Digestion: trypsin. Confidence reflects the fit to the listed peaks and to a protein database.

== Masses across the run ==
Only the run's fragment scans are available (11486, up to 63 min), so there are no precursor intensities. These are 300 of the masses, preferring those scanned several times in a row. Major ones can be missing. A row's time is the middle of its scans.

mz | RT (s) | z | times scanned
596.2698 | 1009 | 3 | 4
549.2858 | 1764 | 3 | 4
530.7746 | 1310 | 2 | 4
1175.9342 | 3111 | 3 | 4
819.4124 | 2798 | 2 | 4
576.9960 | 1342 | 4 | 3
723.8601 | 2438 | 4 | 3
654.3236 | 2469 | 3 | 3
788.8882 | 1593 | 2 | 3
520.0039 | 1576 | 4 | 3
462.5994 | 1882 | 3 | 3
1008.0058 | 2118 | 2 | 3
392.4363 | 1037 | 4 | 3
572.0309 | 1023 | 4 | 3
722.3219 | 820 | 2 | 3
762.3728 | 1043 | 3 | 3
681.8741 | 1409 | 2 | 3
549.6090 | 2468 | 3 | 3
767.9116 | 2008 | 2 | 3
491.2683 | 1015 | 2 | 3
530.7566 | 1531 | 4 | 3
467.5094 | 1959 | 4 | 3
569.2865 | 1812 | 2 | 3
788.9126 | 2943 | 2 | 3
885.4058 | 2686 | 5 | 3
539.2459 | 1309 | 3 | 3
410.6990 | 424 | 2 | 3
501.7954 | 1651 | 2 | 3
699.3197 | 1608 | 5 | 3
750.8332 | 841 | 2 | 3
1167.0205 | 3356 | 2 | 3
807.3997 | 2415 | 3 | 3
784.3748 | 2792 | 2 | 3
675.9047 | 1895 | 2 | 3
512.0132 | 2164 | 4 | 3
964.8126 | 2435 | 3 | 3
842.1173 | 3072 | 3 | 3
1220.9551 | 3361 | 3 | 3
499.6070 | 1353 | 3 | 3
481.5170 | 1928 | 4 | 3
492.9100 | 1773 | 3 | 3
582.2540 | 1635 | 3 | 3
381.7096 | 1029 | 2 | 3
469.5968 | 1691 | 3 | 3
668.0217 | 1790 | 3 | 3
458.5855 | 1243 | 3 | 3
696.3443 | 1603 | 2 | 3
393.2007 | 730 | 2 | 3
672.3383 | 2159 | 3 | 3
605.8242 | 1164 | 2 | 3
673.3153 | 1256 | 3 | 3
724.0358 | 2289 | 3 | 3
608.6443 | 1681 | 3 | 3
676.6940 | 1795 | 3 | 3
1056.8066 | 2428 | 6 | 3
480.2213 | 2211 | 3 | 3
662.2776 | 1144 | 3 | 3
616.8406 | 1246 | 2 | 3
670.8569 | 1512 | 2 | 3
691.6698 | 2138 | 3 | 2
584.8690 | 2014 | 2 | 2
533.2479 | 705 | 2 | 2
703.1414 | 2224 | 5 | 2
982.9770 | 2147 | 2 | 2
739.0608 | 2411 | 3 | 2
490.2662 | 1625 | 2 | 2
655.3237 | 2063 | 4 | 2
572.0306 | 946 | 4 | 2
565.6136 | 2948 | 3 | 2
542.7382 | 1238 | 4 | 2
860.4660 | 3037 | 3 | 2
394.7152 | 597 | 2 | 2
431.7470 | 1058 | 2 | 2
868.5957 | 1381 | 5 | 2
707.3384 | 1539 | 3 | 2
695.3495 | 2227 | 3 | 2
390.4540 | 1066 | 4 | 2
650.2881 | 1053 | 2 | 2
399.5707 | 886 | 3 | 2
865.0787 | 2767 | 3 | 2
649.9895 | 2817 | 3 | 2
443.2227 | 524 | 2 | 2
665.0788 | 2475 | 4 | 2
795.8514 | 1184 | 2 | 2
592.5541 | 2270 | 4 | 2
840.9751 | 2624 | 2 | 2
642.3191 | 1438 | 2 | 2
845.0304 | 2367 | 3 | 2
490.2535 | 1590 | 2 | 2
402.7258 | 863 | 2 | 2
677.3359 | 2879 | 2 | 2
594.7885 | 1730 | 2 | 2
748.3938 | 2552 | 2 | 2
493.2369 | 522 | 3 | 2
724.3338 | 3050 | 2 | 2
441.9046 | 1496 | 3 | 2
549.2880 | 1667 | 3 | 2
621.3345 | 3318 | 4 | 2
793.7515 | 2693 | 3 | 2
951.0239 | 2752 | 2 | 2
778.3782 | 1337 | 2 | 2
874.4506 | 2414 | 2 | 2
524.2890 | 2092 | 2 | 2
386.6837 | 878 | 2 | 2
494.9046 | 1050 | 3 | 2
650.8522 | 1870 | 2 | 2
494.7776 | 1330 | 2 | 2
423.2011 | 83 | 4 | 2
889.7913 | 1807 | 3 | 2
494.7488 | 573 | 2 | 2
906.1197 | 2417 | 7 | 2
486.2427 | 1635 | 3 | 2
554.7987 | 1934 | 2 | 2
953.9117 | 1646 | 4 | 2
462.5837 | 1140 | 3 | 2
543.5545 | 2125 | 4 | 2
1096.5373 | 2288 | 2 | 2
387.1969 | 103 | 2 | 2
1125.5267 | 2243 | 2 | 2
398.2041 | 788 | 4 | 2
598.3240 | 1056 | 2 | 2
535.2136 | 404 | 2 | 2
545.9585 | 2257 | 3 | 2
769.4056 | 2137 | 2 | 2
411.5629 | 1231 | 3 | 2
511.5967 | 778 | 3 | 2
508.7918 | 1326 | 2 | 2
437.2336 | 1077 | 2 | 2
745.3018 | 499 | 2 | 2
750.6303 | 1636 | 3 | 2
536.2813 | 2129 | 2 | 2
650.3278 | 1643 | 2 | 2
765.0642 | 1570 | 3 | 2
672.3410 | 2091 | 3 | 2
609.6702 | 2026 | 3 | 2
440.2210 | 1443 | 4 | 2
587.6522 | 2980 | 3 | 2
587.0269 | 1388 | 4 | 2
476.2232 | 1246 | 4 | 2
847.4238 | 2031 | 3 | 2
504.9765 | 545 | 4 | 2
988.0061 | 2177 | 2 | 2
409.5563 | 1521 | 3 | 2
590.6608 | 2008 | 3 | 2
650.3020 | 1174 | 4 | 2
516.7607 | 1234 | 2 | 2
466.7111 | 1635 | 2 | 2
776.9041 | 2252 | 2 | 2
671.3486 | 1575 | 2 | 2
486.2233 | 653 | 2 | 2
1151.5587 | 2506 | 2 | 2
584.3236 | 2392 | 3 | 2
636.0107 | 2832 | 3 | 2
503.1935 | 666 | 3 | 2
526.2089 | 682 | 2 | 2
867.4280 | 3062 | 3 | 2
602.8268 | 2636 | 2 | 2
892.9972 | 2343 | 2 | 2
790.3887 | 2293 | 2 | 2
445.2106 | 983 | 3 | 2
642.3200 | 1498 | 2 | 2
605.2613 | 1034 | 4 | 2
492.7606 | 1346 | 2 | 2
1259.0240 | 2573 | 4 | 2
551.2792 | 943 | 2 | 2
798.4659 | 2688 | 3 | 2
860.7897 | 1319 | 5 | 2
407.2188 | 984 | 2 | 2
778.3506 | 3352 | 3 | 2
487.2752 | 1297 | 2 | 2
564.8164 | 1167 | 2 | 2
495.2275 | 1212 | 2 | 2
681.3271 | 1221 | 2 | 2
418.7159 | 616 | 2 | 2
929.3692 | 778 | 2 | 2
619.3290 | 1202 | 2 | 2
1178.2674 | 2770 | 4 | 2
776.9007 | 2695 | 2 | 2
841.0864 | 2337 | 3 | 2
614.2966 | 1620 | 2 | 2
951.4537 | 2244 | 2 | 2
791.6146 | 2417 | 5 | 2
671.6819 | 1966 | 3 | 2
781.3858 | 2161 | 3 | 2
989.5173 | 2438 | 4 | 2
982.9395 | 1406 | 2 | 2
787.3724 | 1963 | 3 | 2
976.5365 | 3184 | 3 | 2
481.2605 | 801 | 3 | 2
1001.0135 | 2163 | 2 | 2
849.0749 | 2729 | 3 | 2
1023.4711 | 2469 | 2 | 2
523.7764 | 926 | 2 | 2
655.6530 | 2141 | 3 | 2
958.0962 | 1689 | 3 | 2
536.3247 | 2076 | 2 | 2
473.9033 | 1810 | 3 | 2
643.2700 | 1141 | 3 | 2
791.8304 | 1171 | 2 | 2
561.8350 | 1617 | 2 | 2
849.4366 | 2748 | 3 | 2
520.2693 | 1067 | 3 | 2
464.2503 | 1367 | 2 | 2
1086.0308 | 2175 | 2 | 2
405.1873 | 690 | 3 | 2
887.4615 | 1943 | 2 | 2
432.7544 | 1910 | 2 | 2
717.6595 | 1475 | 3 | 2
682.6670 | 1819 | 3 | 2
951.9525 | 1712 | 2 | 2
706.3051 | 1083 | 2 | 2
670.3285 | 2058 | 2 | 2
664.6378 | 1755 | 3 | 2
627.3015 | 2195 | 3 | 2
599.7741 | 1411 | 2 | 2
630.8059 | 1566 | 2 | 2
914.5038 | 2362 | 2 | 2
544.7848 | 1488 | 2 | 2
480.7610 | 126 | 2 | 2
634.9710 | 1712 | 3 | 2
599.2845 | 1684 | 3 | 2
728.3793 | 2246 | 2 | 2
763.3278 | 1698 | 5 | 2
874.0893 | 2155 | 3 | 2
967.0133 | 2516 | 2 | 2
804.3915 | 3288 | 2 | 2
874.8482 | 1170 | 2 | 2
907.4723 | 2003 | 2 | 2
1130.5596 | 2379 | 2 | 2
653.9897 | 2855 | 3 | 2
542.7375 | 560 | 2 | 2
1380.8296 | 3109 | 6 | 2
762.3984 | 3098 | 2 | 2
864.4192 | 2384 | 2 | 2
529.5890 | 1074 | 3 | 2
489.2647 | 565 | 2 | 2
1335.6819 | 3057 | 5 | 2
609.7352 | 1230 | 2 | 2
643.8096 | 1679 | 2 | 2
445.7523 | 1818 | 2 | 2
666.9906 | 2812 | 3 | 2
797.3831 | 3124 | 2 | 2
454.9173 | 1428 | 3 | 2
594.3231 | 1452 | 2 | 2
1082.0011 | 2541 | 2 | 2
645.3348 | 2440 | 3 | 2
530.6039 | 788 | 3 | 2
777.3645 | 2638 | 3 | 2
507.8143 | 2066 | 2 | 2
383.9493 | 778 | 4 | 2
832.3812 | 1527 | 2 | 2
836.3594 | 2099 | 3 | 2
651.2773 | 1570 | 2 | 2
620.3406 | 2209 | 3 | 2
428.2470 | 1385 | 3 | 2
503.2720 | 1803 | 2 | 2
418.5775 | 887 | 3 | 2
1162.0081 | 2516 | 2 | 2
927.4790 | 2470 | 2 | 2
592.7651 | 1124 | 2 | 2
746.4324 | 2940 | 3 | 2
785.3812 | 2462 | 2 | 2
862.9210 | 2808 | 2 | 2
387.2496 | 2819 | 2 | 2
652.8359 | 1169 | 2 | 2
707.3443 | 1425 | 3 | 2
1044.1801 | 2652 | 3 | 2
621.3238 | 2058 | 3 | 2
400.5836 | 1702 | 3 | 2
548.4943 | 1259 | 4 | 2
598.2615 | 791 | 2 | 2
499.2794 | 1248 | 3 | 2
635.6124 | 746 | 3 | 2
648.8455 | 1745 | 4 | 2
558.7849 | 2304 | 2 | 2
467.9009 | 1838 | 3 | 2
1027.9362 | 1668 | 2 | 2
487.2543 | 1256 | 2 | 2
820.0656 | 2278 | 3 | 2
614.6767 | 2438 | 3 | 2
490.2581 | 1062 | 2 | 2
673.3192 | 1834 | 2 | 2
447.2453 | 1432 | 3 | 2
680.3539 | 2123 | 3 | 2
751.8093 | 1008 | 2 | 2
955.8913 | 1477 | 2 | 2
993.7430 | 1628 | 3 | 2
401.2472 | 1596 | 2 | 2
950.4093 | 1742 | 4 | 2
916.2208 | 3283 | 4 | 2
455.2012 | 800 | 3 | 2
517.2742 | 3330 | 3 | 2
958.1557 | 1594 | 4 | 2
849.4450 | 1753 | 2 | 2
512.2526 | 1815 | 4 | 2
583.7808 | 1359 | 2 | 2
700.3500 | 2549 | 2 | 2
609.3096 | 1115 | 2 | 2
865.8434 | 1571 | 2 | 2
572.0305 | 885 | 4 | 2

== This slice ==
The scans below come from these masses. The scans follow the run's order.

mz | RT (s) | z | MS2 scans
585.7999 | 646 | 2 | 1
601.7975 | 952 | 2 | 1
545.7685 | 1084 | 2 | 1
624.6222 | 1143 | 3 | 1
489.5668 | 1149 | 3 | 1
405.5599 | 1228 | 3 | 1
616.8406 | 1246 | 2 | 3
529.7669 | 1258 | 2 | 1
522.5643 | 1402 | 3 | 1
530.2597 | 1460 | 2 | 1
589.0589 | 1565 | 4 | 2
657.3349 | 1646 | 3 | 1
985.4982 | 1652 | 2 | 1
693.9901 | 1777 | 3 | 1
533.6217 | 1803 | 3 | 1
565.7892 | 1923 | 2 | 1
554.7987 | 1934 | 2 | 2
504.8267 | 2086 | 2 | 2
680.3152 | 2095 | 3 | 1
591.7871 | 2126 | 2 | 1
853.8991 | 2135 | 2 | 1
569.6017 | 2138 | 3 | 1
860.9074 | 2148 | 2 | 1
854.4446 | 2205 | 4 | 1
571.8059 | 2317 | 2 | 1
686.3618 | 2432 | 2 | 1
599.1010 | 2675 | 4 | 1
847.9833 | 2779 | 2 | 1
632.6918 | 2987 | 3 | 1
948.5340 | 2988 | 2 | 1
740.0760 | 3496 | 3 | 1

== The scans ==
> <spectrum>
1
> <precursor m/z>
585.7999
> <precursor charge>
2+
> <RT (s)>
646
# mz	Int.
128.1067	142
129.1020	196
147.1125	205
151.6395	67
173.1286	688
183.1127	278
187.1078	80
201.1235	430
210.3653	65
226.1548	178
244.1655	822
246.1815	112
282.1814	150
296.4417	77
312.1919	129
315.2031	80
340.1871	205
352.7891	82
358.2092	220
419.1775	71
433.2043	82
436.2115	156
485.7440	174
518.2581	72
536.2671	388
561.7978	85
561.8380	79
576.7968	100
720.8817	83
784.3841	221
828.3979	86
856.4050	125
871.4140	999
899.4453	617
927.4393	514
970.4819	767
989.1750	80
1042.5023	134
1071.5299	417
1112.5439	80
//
Assignment: VTSSEKSVSPK + a sodium ion in place of a proton (+21.982 Da) (site open) (uncertain)
Identified fragments: 147.1125 = y1, 244.1655 = y2, 970.4819 = y9, 485.7440 = y9++, 1071.5299 = y10, 536.2671 = y10++, 201.1235 = b2, 927.4393 = b9, 129.1020 = y1-H2O, 226.1548 = y2-H2O, 183.1127 = b2-H2O, 173.1286 = a2, 899.4453 = a9, 576.7968 = p-H2O++, 187.1078 = internal-SV, 315.2031 = internal-KSV

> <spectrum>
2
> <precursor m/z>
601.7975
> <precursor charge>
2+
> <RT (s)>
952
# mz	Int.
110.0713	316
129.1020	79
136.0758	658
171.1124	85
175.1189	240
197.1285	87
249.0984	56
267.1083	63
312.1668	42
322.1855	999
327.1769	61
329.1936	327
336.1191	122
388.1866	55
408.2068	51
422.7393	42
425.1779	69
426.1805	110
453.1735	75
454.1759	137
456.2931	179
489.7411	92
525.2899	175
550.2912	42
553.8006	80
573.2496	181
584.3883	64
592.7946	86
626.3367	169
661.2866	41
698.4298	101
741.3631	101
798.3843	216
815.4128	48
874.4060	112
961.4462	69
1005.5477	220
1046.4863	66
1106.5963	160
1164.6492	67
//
Assignment: [Gln->pyro-Glu]-QLYGDTGRPGR (secure)
Identified fragments: 175.1189 = y1, 329.1936 = y3, 322.1855 = y6++, 815.4128 = y8, 408.2068 = y8++, 489.7411 = y9++, 388.1866 = b3, 661.2866 = b6, 874.4060 = b8, 312.1668 = y3-NH3, 525.2899 = y5-NH3, 626.3367 = y6-NH3, 741.3631 = y7-NH3, 798.3843 = y8-NH3, 961.4462 = y9-NH3, 197.1285 = a2, 592.7946 = p-H2O++, 336.1191 = internal-YGD, 136.0758 = imm(Y)

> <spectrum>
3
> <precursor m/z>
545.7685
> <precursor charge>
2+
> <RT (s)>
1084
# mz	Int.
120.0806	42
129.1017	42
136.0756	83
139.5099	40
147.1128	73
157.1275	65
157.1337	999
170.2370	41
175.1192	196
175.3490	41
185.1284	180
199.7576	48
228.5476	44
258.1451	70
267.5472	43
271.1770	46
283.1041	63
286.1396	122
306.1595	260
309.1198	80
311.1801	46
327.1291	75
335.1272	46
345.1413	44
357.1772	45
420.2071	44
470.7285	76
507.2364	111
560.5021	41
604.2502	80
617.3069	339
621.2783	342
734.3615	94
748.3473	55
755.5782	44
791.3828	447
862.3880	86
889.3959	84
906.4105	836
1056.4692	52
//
Assignment: AIDGLNSNMR (secure)
Identified fragments: 175.1192 = y1, 306.1595 = y2, 420.2071 = y3, 507.2364 = y4, 621.2783 = y5, 734.3615 = y6, 791.3828 = y7, 906.4105 = y8, 185.1284 = b2, 357.1772 = b4, 604.2502 = y5-NH3, 157.1337 = a2, 286.1396 = internal-IDG

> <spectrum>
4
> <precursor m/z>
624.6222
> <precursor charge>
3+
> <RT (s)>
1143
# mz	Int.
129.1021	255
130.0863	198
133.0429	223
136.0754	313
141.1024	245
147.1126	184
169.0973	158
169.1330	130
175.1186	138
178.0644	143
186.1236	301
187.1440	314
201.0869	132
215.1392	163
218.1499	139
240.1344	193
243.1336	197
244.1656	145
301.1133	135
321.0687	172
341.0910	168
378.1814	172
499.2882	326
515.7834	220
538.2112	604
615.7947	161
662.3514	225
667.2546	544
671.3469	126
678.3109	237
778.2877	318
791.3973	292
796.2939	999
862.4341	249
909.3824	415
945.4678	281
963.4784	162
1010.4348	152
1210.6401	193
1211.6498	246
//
Assignment: [Carbamidomethyl]-LAKEYEATLEEC[Carbamidomethyl]C[Carbamidomethyl]AK (uncertain) / LAK[Carbamidomethyl]EYEATLEEC[Carbamidomethyl]C[Carbamidomethyl]AK (outside chance) / LAKE[Carbamidomethyl]YEATLEEC[Carbamidomethyl]C[Carbamidomethyl]AK (outside chance)
The doubt is over which residue is modified.
Identified fragments, assuming the first: 147.1126 = y1, 218.1499 = y2, 378.1814 = y3, 538.2112 = y4, 667.2546 = y5, 796.2939 = y6, 909.3824 = y7, 1010.4348 = y8, 499.2882 = b4, 662.3514 = b5, 791.3973 = b6, 862.4341 = b7, 963.4784 = b8, 129.1021 = y1-H2O, 130.0863 = y1-NH3, 778.2877 = y6-H2O, 945.4678 = b8-H2O, 187.1440 = internal-TL-CO, 201.0869 = internal-EA, 215.1392 = internal-TL, 243.1336 = internal-LE, 321.0687 = internal-C[Carbamidomethyl]C[Carbamidomethyl], 133.0429 = imm(C(cam)), 136.0754 = imm(Y)

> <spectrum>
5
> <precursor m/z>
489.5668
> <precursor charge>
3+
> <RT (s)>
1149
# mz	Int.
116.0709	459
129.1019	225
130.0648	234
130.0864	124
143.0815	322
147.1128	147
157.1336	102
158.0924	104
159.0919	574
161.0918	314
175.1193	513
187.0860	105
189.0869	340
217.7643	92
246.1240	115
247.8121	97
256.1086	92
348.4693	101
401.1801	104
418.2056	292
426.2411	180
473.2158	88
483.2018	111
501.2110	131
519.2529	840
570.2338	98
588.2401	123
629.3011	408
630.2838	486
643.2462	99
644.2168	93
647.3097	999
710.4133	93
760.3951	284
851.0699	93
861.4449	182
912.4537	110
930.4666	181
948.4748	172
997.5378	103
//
Assignment: STGSWSTLQTQDR (secure)
Identified fragments: 175.1193 = y1, 418.2056 = y3, 519.2529 = y4, 647.3097 = y5, 760.3951 = y6, 861.4449 = y7, 948.4748 = y8, 189.0869 = b2, 158.0924 = y1-NH3, 401.1801 = y3-NH3, 629.3011 = y5-H2O, 630.2838 = y5-NH3, 930.4666 = y8-H2O, 501.2110 = b5-H2O, 588.2401 = b6-H2O, 161.0918 = a2, 159.0919 = imm(W)

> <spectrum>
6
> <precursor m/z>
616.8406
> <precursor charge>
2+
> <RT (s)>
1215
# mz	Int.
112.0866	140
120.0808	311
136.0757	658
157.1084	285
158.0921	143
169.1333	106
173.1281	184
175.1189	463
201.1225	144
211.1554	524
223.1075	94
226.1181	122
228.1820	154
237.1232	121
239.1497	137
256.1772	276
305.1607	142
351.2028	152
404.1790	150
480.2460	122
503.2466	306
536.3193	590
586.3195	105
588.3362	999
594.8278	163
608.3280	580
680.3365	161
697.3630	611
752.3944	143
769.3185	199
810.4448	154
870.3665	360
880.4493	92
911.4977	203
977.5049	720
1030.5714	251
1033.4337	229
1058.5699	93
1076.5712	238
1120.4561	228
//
Assignment: RVPQTDLTFR (secure)
Identified fragments: 175.1189 = y1, 536.3193 = y4, 752.3944 = y6, 880.4493 = y7, 977.5049 = y8, 1076.5712 = y9, 256.1772 = b2, 697.3630 = b6, 810.4448 = b7, 911.4977 = b8, 1058.5699 = b9, 157.1084 = y1-H2O, 158.0921 = y1-NH3, 305.1607 = y2-NH3, 480.2460 = y8-H2O++, 239.1497 = b2-NH3, 680.3365 = b6-NH3, 228.1820 = a2, 1030.5714 = a9, 608.3280 = p-NH3++, 226.1181 = internal-PQ, 112.0866 = imm(R-NH3), 120.0808 = imm(F)
Likely co-fragmented peptide: LSYTC[Carbamidomethyl]EEGFK, 2+, precursor 617.28. Ions: 201.1225 = b2, 351.2028 = y3, 769.3185 = y6, 870.3665 = y7, 1033.4337 = y8, 1120.4561 = y9

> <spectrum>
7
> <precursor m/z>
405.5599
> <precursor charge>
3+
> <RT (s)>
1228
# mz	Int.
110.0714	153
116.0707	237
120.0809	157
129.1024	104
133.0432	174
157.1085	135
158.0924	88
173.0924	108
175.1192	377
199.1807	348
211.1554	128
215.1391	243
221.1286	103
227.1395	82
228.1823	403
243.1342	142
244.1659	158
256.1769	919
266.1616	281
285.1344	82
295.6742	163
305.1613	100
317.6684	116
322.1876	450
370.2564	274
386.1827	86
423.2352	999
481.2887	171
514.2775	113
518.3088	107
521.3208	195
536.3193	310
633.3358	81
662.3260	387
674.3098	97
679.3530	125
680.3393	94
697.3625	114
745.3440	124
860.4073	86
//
Relative to scan 6, this peptide measures about 18.01 Da lighter. Shared peaks include that scan's b2, y1 and y4. Moved by the same mass: scan 6's b6 to 679.3530.
Assignment: RVPQTD[Dehydrated]LTFR (uncertain) / RVPQT[Dehydrated]DLTFR (outside chance)
The doubt is over which residue is modified.
Identified fragments, assuming the first: 175.1192 = y1, 322.1876 = y2, 423.2352 = y3, 536.3193 = y4, 633.3358 = y5, 256.1769 = b2, 481.2887 = b4, 679.3530 = b6, 157.1085 = y1-H2O, 158.0924 = y1-NH3, 305.1613 = y2-NH3, 518.3088 = y4-H2O, 120.0809 = b2-NH3++, 662.3260 = b6-NH3, 228.1823 = a2, 215.1391 = internal-LT

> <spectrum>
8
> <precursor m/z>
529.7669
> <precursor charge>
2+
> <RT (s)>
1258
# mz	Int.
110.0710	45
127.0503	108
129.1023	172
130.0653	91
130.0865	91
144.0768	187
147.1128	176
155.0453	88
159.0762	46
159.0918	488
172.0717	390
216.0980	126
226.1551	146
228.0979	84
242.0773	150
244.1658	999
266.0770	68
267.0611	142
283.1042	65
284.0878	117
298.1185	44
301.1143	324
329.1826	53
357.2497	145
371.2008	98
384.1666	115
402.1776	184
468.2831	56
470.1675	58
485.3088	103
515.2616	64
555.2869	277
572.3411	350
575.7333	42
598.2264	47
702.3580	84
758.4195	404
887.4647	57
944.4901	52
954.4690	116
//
Assignment: NGEWSQLPK (secure)
Identified fragments: 147.1128 = y1, 244.1658 = y2, 357.2497 = y3, 485.3088 = y4, 572.3411 = y5, 758.4195 = y6, 887.4647 = y7, 944.4901 = y8, 172.0717 = b2, 301.1143 = b3, 129.1023 = y1-H2O, 130.0865 = y1-NH3, 226.1551 = y2-H2O, 468.2831 = y4-NH3, 371.2008 = y6-NH3++, 155.0453 = b2-NH3, 283.1042 = b3-H2O, 284.0878 = b3-NH3, 470.1675 = b4-NH3, 144.0768 = a2, 216.0980 = internal-SQ, 329.1826 = internal-SQL, 384.1666 = internal-WSQ-H2O, 402.1776 = internal-WSQ, 515.2616 = internal-WSQL, 159.0918 = imm(W)

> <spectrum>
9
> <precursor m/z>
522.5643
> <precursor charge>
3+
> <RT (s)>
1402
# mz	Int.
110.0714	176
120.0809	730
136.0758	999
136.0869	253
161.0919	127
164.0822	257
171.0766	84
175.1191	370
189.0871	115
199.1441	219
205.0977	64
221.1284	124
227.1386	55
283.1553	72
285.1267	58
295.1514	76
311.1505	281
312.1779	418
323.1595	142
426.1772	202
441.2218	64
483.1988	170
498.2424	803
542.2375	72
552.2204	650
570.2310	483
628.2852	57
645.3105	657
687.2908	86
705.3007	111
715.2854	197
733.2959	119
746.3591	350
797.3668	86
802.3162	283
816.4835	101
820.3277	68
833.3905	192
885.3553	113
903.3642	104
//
Assignment: [Delta:H(2)C(2)]-HFDGSYSTFGEHR (probable)
Identified fragments: 175.1191 = y1, 312.1779 = y2, 441.2218 = y3, 498.2424 = y4, 645.3105 = y5, 323.1595 = y5++, 746.3591 = y6, 833.3905 = y7, 164.0822 = b1, 311.1505 = b2, 426.1772 = b3, 483.1988 = b4, 570.2310 = b5, 733.2959 = b6, 820.3277 = b7, 295.1514 = y2-NH3, 628.2852 = y5-NH3, 552.2204 = b5-H2O, 715.2854 = b6-H2O, 802.3162 = b7-H2O, 903.3642 = b8-H2O, 136.0869 = a1, 283.1553 = a2, 542.2375 = a5, 705.3007 = a6, 161.0919 = internal-ST-CO, 171.0766 = internal-ST-H2O, 189.0871 = internal-ST, 205.0977 = internal-FG, 110.0714 = imm(H), 120.0809 = imm(F), 136.0758 = imm(Y)

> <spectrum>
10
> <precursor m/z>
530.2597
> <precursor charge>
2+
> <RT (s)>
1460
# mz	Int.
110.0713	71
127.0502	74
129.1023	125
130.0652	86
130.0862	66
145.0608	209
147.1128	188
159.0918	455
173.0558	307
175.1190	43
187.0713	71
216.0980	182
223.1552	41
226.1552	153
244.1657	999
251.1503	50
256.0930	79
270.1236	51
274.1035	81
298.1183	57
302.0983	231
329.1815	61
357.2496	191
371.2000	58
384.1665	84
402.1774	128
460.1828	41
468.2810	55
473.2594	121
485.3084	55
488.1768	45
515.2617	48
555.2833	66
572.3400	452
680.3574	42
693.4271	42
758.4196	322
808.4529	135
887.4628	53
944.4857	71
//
Compared with scan 8, the neutral mass is about 0.99 Da heavier. The peaks in common include scan 8's y1, y2, y3, y4, y5, y6, y7 and y8. Shifted by that mass: that scan's b2 to 173.0558, b3 to 302.0983.
Assignment: N[Deamidated]GEWSQLPK (secure)
Identified fragments: 147.1128 = y1, 244.1657 = y2, 357.2496 = y3, 485.3084 = y4, 572.3400 = y5, 758.4196 = y6, 887.4628 = y7, 944.4857 = y8, 173.0558 = b2, 302.0983 = b3, 488.1768 = b4, 129.1023 = y1-H2O, 130.0862 = y1-NH3, 226.1552 = y2-H2O, 468.2810 = y4-NH3, 371.2000 = y6-NH3++, 145.0608 = a2, 274.1035 = a3, 460.1828 = a4, 187.0713 = internal-GE, 216.0980 = internal-SQ, 329.1815 = internal-SQL, 384.1665 = internal-WSQ-H2O, 402.1774 = internal-WSQ, 515.2617 = internal-WSQL, 159.0918 = imm(W)

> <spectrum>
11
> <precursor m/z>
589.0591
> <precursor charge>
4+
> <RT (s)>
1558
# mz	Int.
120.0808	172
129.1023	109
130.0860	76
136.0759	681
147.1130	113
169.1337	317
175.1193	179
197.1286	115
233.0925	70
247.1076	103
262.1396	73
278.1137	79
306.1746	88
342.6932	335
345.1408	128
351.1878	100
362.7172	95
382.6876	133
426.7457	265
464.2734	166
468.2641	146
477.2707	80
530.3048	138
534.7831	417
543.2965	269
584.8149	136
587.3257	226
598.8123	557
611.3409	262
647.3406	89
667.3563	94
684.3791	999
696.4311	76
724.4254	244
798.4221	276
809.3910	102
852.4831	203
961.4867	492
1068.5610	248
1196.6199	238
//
Assignment: RGHLFLQTDQPVYNPGQQVR (secure)
Identified fragments: 175.1193 = y1, 530.3048 = y4, 587.3257 = y5, 684.3791 = y6, 342.6932 = y6++, 798.4221 = y7, 961.4867 = y8, 351.1878 = b3, 464.2734 = b4, 611.3409 = b5, 306.1746 = b5++, 724.4254 = b6, 362.7172 = b6++, 852.4831 = b7, 426.7457 = b7++, 477.2707 = b8++, 1068.5610 = b9, 534.7831 = b9++, 1196.6199 = b10, 598.8123 = b10++, 647.3406 = b11++, 667.3563 = y6-NH3, 468.2641 = b8-H2O++, 696.4311 = a6, 169.1337 = internal-PV-CO, 197.1286 = internal-PV, 278.1137 = internal-YN, 345.1408 = internal-QTD, 120.0808 = imm(F), 136.0759 = imm(Y)

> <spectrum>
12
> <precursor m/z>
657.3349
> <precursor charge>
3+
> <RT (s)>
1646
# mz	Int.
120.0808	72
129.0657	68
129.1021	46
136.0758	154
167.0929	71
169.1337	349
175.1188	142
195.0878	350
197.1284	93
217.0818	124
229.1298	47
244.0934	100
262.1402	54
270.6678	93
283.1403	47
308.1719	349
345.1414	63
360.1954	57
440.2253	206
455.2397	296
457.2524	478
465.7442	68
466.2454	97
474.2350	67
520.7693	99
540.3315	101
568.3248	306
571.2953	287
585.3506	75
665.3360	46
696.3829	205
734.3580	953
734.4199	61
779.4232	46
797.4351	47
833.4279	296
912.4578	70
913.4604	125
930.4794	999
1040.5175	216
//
Assignment: GHLFLQTDQPVYNPGQR (secure)
Identified fragments: 175.1188 = y1, 360.1954 = y3, 457.2524 = y4, 229.1298 = y4++, 571.2953 = y5, 734.3580 = y6, 833.4279 = y7, 930.4794 = y8, 465.7442 = y8++, 195.0878 = b2, 308.1719 = b3, 455.2397 = b4, 568.3248 = b5, 696.3829 = b6, 797.4351 = b7, 912.4578 = b8, 1040.5175 = b9, 440.2253 = y4-NH3, 913.4604 = y8-NH3, 779.4232 = b7-H2O, 167.0929 = a2, 540.3315 = a5, 169.1337 = internal-PV-CO, 197.1284 = internal-PV, 217.0818 = internal-TD, 244.0934 = internal-DQ, 283.1403 = internal-PGQ, 345.1414 = internal-QTD, 474.2350 = internal-PVYN, 120.0808 = imm(F), 136.0758 = imm(Y)

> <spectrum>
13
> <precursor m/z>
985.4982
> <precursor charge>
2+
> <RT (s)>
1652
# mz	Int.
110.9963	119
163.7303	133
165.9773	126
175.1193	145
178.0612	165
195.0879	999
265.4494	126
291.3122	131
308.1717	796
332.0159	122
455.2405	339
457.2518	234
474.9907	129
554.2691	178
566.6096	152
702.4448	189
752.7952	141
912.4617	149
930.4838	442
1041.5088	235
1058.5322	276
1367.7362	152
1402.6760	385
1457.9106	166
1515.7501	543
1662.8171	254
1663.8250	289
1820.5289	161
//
Same neutral mass as scan 12, at another charge and at about the same time. Recurring here: scan 12's b2, b3, b4, b8, y1, y4 and y8.
Assignment: GHLFLQTDQPVYNPGQR (secure)
Identified fragments: 175.1193 = y1, 457.2518 = y4, 930.4838 = y8, 1058.5322 = y9, 1402.6760 = y12, 1515.7501 = y13, 1662.8171 = y14, 195.0879 = b2, 308.1717 = b3, 455.2405 = b4, 912.4617 = b8, 554.2691 = y5-NH3, 1041.5088 = y9-NH3, 1663.8250 = y14 isotope

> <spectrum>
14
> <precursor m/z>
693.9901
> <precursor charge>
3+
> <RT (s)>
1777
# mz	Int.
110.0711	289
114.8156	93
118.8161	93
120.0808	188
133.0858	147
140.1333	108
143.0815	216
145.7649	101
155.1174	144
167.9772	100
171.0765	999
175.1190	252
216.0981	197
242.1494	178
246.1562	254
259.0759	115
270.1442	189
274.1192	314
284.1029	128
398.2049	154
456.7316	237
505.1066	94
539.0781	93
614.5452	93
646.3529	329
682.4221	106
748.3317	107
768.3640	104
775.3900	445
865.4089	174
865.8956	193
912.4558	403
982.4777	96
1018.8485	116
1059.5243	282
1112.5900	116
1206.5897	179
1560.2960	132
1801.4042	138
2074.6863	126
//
Assignment: [Delta:H(2)C(2)]-SGVQM[Oxidation]NTNFFHETGLEAR (probable)
Identified fragments: 175.1190 = y1, 246.1562 = y2, 646.3529 = y6, 775.3900 = y7, 912.4558 = y8, 456.7316 = y8++, 1059.5243 = y9, 1206.5897 = y10, 768.3640 = y13++, 171.0765 = b2, 270.1442 = b3, 398.2049 = b4, 143.0815 = a2, 242.1494 = a3, 216.0981 = internal-NT, 110.0711 = imm(H), 120.0808 = imm(F)

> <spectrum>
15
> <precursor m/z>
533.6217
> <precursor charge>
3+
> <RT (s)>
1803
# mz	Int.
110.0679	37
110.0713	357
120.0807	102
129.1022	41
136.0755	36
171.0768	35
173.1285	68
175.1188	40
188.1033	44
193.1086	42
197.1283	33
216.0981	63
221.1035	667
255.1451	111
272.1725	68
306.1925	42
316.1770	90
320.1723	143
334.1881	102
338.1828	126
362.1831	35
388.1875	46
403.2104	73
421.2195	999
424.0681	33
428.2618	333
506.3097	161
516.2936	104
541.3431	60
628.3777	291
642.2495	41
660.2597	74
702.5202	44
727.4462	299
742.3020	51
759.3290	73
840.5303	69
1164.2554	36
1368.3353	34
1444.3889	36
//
Assignment: NTDGSGQVIVSIGVPR (secure)
Identified fragments: 175.1188 = y1, 272.1725 = y2, 428.2618 = y4, 541.3431 = y5, 628.3777 = y6, 727.4462 = y7, 840.5303 = y8, 216.0981 = b2, 660.2597 = b7, 759.3290 = b8, 255.1451 = y2-NH3, 642.2495 = b7-H2O, 742.3020 = b8-NH3, 188.1033 = a2

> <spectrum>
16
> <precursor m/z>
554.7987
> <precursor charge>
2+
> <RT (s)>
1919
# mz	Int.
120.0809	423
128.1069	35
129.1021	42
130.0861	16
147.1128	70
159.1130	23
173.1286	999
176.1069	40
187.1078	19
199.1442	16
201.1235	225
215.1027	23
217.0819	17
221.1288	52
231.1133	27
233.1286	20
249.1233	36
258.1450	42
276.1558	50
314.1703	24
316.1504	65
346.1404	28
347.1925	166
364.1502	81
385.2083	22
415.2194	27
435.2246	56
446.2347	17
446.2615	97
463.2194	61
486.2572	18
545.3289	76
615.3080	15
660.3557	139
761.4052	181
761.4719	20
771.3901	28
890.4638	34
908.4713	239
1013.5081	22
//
Assignment: SLFTDVVAEK (secure)
Identified fragments: 147.1128 = y1, 276.1558 = y2, 347.1925 = y3, 446.2615 = y4, 545.3289 = y5, 660.3557 = y6, 761.4052 = y7, 908.4713 = y8, 201.1235 = b2, 129.1021 = y1-H2O, 130.0861 = y1-NH3, 258.1450 = y2-H2O, 890.4638 = y8-H2O, 173.1286 = a2, 187.1078 = internal-DV-CO, 199.1442 = internal-VV, 215.1027 = internal-DV, 217.0819 = internal-TD, 221.1288 = internal-FT-CO, 231.1133 = internal-FT-H2O, 249.1233 = internal-FT, 314.1703 = internal-DVV, 316.1504 = internal-TDV, 346.1404 = internal-FTD-H2O, 364.1502 = internal-FTD, 385.2083 = internal-DVVA, 415.2194 = internal-TDVV, 463.2194 = internal-FTDV, 120.0809 = imm(F)

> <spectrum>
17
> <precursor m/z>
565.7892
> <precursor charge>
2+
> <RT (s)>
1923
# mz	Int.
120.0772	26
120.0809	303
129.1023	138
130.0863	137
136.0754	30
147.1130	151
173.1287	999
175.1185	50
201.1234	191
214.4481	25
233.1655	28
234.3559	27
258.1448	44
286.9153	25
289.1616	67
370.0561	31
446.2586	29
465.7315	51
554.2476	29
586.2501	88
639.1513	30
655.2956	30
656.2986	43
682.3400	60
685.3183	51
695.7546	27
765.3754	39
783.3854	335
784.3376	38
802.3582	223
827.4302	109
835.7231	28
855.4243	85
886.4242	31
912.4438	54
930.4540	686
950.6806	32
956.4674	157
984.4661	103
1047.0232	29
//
Compared with scan 16, this peptide measures about 21.98 Da heavier. Shared peaks include scan 16's b2, y1 and y4. Moved by the same mass: scan 16's y6 to 682.3400, y7 to 783.3854, y8 to 930.4540.
Assignment: SLFTDVVAEK with a sodium ion in place of a proton (+21.982 Da); the site is not settled (probable)
Identified fragments: 147.1130 = y1, 446.2586 = y4, 682.3400 = y6, 783.3854 = y7, 930.4540 = y8, 465.7315 = y8++, 201.1234 = b2, 586.2501 = b5, 685.3183 = b6, 855.4243 = b8, 984.4661 = b9, 129.1023 = y1-H2O, 130.0863 = y1-NH3, 258.1448 = y2-H2O, 765.3754 = y7-H2O, 912.4438 = y8-H2O, 173.1287 = a2, 827.4302 = a8, 956.4674 = a9, 120.0809 = imm(F)

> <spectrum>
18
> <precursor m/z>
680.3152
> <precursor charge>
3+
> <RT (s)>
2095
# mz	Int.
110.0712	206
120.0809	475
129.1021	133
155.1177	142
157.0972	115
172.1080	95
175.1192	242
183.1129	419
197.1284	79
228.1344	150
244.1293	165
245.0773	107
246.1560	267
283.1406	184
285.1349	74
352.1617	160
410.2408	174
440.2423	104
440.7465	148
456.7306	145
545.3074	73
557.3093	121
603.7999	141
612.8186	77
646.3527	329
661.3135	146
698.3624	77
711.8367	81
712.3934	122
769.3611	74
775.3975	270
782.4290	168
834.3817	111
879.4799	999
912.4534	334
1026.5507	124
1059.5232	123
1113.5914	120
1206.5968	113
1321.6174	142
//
Compared with scan 14, the neutral mass is about 41.02 Da lighter. Recurring here: that scan's y1, y2, y6, y7, y8, y8++, y9 and y10.
Assignment: SGVQMNTN[Deamidated]FFHETGLEAR (secure)
Identified fragments: 175.1192 = y1, 246.1560 = y2, 545.3074 = y5, 646.3527 = y6, 775.3975 = y7, 912.4534 = y8, 456.7306 = y8++, 1059.5232 = y9, 1206.5968 = y10, 603.7999 = y10++, 1321.6174 = y11, 661.3135 = y11++, 711.8367 = y12++, 834.3817 = y14++, 244.1293 = b3, 129.1021 = internal-GV-CO, 157.0972 = internal-GV, 228.1344 = internal-VQ, 285.1349 = internal-FH, 110.0712 = imm(H), 120.0809 = imm(F)

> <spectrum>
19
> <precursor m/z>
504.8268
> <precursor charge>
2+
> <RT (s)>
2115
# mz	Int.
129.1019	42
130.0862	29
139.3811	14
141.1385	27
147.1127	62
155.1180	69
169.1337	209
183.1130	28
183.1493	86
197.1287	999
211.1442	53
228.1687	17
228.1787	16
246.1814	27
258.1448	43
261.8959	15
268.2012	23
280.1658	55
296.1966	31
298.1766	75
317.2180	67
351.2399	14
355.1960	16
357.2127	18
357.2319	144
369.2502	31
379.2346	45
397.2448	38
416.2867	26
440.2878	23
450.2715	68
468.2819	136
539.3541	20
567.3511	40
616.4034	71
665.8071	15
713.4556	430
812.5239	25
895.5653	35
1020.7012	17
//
Assignment: [Delta:H(2)C(2)]-IGVPLSVAVK (favoured)
Identified fragments: 147.1127 = y1, 246.1814 = y2, 317.2180 = y3, 416.2867 = y4, 616.4034 = y6, 713.4556 = y7, 357.2319 = y7++, 812.5239 = y8, 197.1287 = b2, 296.1966 = b3, 129.1019 = y1-H2O, 130.0862 = y1-NH3, 228.1687 = y2-H2O, 169.1337 = a2, 268.2012 = a3, 183.1493 = internal-PL-CO, 211.1442 = internal-PL, 258.1448 = internal-SVA, 280.1658 = internal-PLS-H2O, 298.1766 = internal-PLS, 357.2127 = internal-SVAV, 397.2448 = internal-VPLS, 468.2819 = internal-PLSVA, 567.3511 = internal-PLSVAV

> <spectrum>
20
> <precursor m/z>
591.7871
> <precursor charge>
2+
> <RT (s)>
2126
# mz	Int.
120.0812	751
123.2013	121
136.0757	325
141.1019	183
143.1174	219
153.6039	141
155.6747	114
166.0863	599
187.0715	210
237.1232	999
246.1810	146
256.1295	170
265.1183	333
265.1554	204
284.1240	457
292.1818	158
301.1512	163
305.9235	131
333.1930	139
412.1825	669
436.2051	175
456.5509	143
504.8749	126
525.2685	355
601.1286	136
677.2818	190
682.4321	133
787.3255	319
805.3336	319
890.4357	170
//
Assignment: TYEPGEQIVF (secure)
Identified fragments: 166.0863 = y1, 265.1554 = y2, 265.1183 = b2, 677.2818 = b6, 805.3336 = b7, 787.3255 = b7-H2O, 237.1232 = a2, 187.0715 = internal-GE, 284.1240 = internal-EPG, 412.1825 = internal-PGEQ, 525.2685 = internal-PGEQI, 120.0812 = imm(F), 136.0757 = imm(Y)

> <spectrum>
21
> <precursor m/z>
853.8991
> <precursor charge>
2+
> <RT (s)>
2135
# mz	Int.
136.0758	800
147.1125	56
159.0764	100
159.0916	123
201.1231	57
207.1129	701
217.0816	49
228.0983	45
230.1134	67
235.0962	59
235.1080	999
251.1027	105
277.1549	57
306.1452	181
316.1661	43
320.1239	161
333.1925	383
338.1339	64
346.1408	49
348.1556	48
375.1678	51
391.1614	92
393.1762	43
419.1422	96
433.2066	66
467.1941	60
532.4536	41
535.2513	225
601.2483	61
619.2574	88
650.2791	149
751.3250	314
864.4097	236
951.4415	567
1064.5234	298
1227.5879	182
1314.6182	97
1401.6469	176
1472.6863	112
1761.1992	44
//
Assignment: YAASSYLSLTDSDWK (secure)
Identified fragments: 147.1125 = y1, 333.1925 = y2, 535.2513 = y4, 650.2791 = y5, 751.3250 = y6, 864.4097 = y7, 951.4415 = y8, 1064.5234 = y9, 1227.5879 = y10, 1314.6182 = y11, 1401.6469 = y12, 1472.6863 = y13, 235.1080 = b2, 306.1452 = b3, 393.1762 = b4, 316.1661 = y2-NH3, 375.1678 = b4-H2O, 207.1129 = a2, 159.0764 = internal-AS, 201.1231 = internal-LS, 217.0816 = internal-TD, 230.1134 = internal-AAS, 251.1027 = internal-SY, 277.1549 = internal-YL, 320.1239 = internal-SSY-H2O, 338.1339 = internal-SSY, 419.1422 = internal-TDSD, 136.0758 = imm(Y), 159.0916 = imm(W)

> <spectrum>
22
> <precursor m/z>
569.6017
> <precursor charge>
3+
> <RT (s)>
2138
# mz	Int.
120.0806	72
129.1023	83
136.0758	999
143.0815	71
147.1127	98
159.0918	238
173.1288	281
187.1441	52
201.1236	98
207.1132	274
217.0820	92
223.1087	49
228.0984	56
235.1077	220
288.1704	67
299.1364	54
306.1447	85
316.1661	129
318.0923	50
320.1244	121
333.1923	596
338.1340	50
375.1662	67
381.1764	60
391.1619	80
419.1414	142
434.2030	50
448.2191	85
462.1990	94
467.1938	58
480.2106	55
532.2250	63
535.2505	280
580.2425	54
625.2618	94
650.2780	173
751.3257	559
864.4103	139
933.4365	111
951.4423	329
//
Same neutral mass as scan 21, at another charge and at about the same time. Recurring here: that scan's b3, y1, y2, y4, y5, y6, y7 and y8.
Assignment: YAASSYLSLTDSDWK (secure)
Identified fragments: 147.1127 = y1, 333.1923 = y2, 448.2191 = y3, 535.2505 = y4, 650.2780 = y5, 751.3257 = y6, 864.4103 = y7, 951.4423 = y8, 235.1077 = b2, 306.1447 = b3, 480.2106 = b5, 129.1023 = y1-H2O, 316.1661 = y2-NH3, 933.4365 = y8-H2O, 375.1662 = b4-H2O, 462.1990 = b5-H2O, 625.2618 = b6-H2O, 207.1132 = a2, 143.0815 = internal-AA, 173.1288 = internal-LS-CO, 201.1236 = internal-LS, 217.0820 = internal-TD, 318.0923 = internal-DSD, 320.1244 = internal-SSY-H2O, 338.1340 = internal-SSY, 419.1414 = internal-TDSD, 136.0758 = imm(Y), 159.0918 = imm(W)

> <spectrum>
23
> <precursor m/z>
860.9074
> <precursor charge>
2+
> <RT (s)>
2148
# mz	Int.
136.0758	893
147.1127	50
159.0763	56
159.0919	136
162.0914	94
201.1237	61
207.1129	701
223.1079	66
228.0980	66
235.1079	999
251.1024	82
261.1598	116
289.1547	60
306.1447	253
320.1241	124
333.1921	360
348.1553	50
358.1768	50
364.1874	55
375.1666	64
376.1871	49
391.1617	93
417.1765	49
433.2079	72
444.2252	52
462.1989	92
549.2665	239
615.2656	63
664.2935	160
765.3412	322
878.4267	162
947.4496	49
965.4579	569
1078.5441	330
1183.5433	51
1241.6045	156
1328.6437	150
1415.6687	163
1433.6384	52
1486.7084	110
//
Assignment: unidentified

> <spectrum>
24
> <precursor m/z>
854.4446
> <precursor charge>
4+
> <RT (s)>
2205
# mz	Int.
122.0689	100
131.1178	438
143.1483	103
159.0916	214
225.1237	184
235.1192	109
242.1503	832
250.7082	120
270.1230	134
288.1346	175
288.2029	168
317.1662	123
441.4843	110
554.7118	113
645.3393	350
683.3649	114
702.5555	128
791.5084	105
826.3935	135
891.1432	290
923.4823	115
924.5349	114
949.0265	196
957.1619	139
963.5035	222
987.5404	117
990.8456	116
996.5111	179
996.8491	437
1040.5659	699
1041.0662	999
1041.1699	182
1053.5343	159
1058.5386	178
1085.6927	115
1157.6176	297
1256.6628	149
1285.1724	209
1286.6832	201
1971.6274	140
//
Assignment: LQWTTDTGPTPHPSPSRPVSATITLQPMEIR (probable)
Identified fragments: 288.2029 = y2, 645.3393 = y5, 987.5404 = y8, 1040.5659 = y19++, 1157.6176 = y21++, 1256.6628 = y23++, 1285.1724 = y24++, 996.5111 = y28+++, 1058.5386 = y29+++, 242.1503 = b2, 225.1237 = b2-NH3, 159.0916 = imm(W), 996.8491 = y28+++ isotope, 1041.0662 = y19++ isotope

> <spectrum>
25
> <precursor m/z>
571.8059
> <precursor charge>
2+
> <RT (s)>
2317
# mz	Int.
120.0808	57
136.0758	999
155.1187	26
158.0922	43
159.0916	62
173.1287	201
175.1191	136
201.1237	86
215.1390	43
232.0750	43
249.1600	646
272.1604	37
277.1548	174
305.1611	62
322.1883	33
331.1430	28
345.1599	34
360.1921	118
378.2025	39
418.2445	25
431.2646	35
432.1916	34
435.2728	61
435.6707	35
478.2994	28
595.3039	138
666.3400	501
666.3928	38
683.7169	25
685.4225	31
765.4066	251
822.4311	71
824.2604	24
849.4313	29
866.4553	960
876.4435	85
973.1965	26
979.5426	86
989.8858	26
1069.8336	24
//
Assignment: YLTVAC[Carbamidomethyl]IFR (secure)
Identified fragments: 175.1191 = y1, 322.1883 = y2, 435.2728 = y3, 595.3039 = y4, 666.3400 = y5, 765.4066 = y6, 866.4553 = y7, 979.5426 = y8, 277.1548 = b2, 378.2025 = b3, 158.0922 = y1-NH3, 305.1611 = y2-NH3, 418.2445 = y3-NH3, 849.4313 = y7-NH3, 360.1921 = b3-H2O, 249.1600 = a2, 173.1287 = internal-TV-CO, 201.1237 = internal-TV, 215.1390 = internal-LT, 232.0750 = internal-AC[Carbamidomethyl], 272.1604 = internal-TVA, 331.1430 = internal-VAC[Carbamidomethyl], 345.1599 = internal-AC[Carbamidomethyl]I, 432.1916 = internal-TVAC[Carbamidomethyl], 120.0808 = imm(F), 136.0758 = imm(Y)

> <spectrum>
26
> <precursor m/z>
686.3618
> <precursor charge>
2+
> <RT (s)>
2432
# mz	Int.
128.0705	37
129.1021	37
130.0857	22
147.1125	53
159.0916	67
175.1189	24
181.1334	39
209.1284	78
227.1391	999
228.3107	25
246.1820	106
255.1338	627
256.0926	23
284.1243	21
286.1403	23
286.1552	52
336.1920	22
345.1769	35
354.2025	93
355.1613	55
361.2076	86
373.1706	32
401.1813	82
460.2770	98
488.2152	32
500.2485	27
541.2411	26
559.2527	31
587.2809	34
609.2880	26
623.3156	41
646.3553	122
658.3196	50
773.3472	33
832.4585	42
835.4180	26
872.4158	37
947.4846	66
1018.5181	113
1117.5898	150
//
Assignment: no reliable match

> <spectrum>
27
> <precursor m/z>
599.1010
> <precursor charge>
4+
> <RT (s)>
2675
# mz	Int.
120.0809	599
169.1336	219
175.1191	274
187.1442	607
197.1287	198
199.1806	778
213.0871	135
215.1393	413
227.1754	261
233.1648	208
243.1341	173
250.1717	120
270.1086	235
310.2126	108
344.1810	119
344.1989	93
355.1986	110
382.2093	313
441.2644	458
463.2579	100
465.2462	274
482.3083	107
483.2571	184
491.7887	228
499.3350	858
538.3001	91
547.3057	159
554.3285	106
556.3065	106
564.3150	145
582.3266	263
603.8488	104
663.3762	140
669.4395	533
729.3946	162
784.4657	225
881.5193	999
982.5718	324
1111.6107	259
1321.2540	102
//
Assignment: LLPVGQTVFITIETPDGIPVKR (probable)
Identified fragments: 175.1191 = y1, 499.3350 = y4, 250.1717 = y4++, 669.4395 = y6, 784.4657 = y7, 881.5193 = y8, 441.2644 = y8++, 982.5718 = y9, 491.7887 = y9++, 1111.6107 = y10, 556.3065 = y10++, 663.3762 = y12++, 227.1754 = b2, 482.3083 = y4-NH3, 547.3057 = y10-H2O++, 603.8488 = y11-H2O++, 199.1806 = a2, 169.1336 = internal-PV-CO, 187.1442 = internal-IT-CO, 197.1287 = internal-PV, 213.0871 = internal-PD, 215.1393 = internal-IT, 243.1341 = internal-IE, 270.1086 = internal-PDG, 310.2126 = internal-LPV, 344.1810 = internal-TIE, 382.2093 = internal-PVGQ, 483.2571 = internal-PVGQT, 582.3266 = internal-PVGQTV, 120.0809 = imm(F)

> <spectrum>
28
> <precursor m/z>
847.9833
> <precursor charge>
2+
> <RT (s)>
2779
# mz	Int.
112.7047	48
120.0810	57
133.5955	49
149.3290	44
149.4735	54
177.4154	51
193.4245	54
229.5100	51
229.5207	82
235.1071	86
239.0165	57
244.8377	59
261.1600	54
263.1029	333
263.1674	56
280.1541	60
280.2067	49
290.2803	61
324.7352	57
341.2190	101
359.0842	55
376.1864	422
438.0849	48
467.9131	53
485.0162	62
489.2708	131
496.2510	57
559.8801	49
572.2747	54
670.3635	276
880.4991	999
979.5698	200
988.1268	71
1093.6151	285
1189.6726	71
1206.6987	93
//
Assignment: DFILLNVPIPQAQAR (secure)
Identified fragments: 670.3635 = y6, 880.4991 = y8, 979.5698 = y9, 1093.6151 = y10, 1206.6987 = y11, 263.1029 = b2, 376.1864 = b3, 489.2708 = b4, 1189.6726 = y11-NH3, 235.1071 = a2, 261.1600 = internal-FI, 341.2190 = internal-LLN, 496.2510 = internal-PQAQA, 120.0810 = imm(F)

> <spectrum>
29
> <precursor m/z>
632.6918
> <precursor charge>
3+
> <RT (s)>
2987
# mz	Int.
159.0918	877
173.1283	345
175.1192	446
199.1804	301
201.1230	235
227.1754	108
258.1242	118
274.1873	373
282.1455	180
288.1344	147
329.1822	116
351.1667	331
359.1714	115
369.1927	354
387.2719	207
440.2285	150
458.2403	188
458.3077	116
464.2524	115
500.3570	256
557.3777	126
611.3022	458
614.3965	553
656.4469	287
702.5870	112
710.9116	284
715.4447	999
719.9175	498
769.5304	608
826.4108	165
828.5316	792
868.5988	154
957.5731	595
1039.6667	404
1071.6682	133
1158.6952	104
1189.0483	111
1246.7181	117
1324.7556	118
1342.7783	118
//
Assignment: VTWAPPSSIELTNLLVR (secure)
Identified fragments: 175.1192 = y1, 274.1873 = y2, 387.2719 = y3, 500.3570 = y4, 614.3965 = y5, 715.4447 = y6, 828.5316 = y7, 957.5731 = y8, 719.9175 = y13++, 201.1230 = b2, 458.2403 = b4, 826.4108 = b8, 1324.7556 = y12-NH3, 710.9116 = y13-H2O++, 369.1927 = b3-H2O, 440.2285 = b4-H2O, 173.1283 = a2, 258.1242 = internal-WA, 282.1455 = internal-PPS, 288.1344 = internal-TW, 329.1822 = internal-LTN, 359.1714 = internal-TWA, 611.3022 = internal-PPSSIE, 159.0918 = imm(W)
Likely co-fragmented peptide: LLGNVLVVVLAR, 2+, precursor 633.42. Ions: 227.1754 = b2, 458.3077 = y4, 557.3777 = y5, 656.4469 = y6, 769.5304 = y7, 868.5988 = y8, 1039.6667 = y10

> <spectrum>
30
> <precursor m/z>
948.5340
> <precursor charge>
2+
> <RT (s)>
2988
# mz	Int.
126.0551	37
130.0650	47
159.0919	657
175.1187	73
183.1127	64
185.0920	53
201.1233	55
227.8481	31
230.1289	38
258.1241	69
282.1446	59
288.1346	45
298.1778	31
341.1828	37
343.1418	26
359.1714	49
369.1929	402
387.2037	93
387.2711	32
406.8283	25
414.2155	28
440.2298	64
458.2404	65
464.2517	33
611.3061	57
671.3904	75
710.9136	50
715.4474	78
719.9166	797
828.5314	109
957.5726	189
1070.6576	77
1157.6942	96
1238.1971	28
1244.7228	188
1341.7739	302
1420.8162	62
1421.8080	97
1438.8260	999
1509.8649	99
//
The same neutral mass as scan 29, at another charge and at about the same time. The peaks in common include scan 29's b2, b4, y1, y3, y6, y7, y8 and y13++.
Assignment: VTWAPPSSIELTNLLVR (secure)
Identified fragments: 175.1187 = y1, 387.2711 = y3, 715.4474 = y6, 828.5314 = y7, 957.5726 = y8, 1070.6576 = y9, 1157.6942 = y10, 1244.7228 = y11, 1341.7739 = y12, 671.3904 = y12++, 1438.8260 = y13, 719.9166 = y13++, 1509.8649 = y14, 201.1233 = b2, 387.2037 = b3, 458.2404 = b4, 1420.8162 = y13-H2O, 1421.8080 = y13-NH3, 710.9136 = y13-H2O++, 183.1127 = b2-H2O, 369.1929 = b3-H2O, 440.2298 = b4-H2O, 185.0920 = internal-PS, 230.1289 = internal-WA-CO, 258.1241 = internal-WA, 282.1446 = internal-PPS, 288.1346 = internal-TW, 359.1714 = internal-TWA, 611.3061 = internal-PPSSIE, 159.0919 = imm(W)

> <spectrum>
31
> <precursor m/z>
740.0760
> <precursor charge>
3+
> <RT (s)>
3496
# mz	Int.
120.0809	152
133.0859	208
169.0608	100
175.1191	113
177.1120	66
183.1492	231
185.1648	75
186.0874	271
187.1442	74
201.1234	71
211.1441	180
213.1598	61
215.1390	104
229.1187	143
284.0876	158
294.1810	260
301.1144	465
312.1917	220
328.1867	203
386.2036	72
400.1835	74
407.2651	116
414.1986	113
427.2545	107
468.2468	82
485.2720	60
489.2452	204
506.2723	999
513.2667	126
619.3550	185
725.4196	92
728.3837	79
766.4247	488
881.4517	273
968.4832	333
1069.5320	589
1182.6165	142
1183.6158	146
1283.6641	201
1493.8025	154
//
Assignment: GQDLVVLPLTITSDFIPSFR (secure)
Identified fragments: 175.1191 = y1, 506.2723 = y4, 619.3550 = y5, 766.4247 = y6, 881.4517 = y7, 968.4832 = y8, 1069.5320 = y9, 1182.6165 = y10, 1283.6641 = y11, 1493.8025 = y13, 186.0874 = b2, 301.1144 = b3, 414.1986 = b4, 513.2667 = b5, 725.4196 = b7, 489.2452 = y4-NH3, 169.0608 = b2-NH3, 284.0876 = b3-NH3, 386.2036 = a4, 485.2720 = a5, 183.1492 = internal-LP-CO, 185.1648 = internal-LV-CO, 187.1442 = internal-LT-CO, 201.1234 = internal-DL-CO, 211.1441 = internal-LP, 213.1598 = internal-LV, 215.1390 = internal-LT, 229.1187 = internal-DL, 294.1810 = internal-PLT-H2O, 312.1917 = internal-PLT, 328.1867 = internal-DLV, 427.2545 = internal-DLVV, 120.0809 = imm(F), 1183.6158 = y10 isotope

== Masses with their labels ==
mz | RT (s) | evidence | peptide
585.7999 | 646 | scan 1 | VTSSEKSVSPK plus a sodium ion in place of a proton (+21.982 Da), site not determined (only a guess)
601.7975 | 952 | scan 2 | [Gln->pyro-Glu]-QLYGDTGRPGR
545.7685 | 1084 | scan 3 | AIDGLNSNMR
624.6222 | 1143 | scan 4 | [Carbamidomethyl]-LAKEYEATLEEC[Carbamidomethyl]C[Carbamidomethyl]AK (only a guess)
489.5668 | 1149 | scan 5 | STGSWSTLQTQDR
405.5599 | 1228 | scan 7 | RVPQTD[Dehydrated]LTFR (site uncertain)
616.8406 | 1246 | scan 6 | RVPQTDLTFR
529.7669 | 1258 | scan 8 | NGEWSQLPK
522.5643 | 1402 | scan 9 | [Delta:H(2)C(2)]-HFDGSYSTFGEHR
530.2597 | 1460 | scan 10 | N[Deamidated]GEWSQLPK
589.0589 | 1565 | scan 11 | RGHLFLQTDQPVYNPGQQVR
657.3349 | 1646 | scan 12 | GHLFLQTDQPVYNPGQR
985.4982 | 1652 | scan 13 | GHLFLQTDQPVYNPGQR
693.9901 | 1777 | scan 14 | [Delta:H(2)C(2)]-SGVQM[Oxidation]NTNFFHETGLEAR
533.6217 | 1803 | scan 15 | NTDGSGQVIVSIGVPR
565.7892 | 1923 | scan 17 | SLFTDVVAEK, carrying a sodium ion in place of a proton (+21.982 Da) at an undetermined site
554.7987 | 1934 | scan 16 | SLFTDVVAEK
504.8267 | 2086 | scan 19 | [Delta:H(2)C(2)]-IGVPLSVAVK (uncertain)
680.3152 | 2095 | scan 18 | SGVQMNTN[Deamidated]FFHETGLEAR
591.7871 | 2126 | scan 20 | TYEPGEQIVF
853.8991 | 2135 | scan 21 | YAASSYLSLTDSDWK
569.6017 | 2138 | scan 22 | YAASSYLSLTDSDWK
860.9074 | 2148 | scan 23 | no label
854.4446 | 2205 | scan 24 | LQWTTDTGPTPHPSPSRPVSATITLQPMEIR
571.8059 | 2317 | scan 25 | YLTVAC[Carbamidomethyl]IFR
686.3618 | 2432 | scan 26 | no label
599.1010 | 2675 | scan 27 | LLPVGQTVFITIETPDGIPVKR
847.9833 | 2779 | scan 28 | DFILLNVPIPQAQAR
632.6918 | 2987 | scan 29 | VTWAPPSSIELTNLLVR
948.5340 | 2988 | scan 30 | VTWAPPSSIELTNLLVR
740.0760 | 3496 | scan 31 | GQDLVVLPLTITSDFIPSFR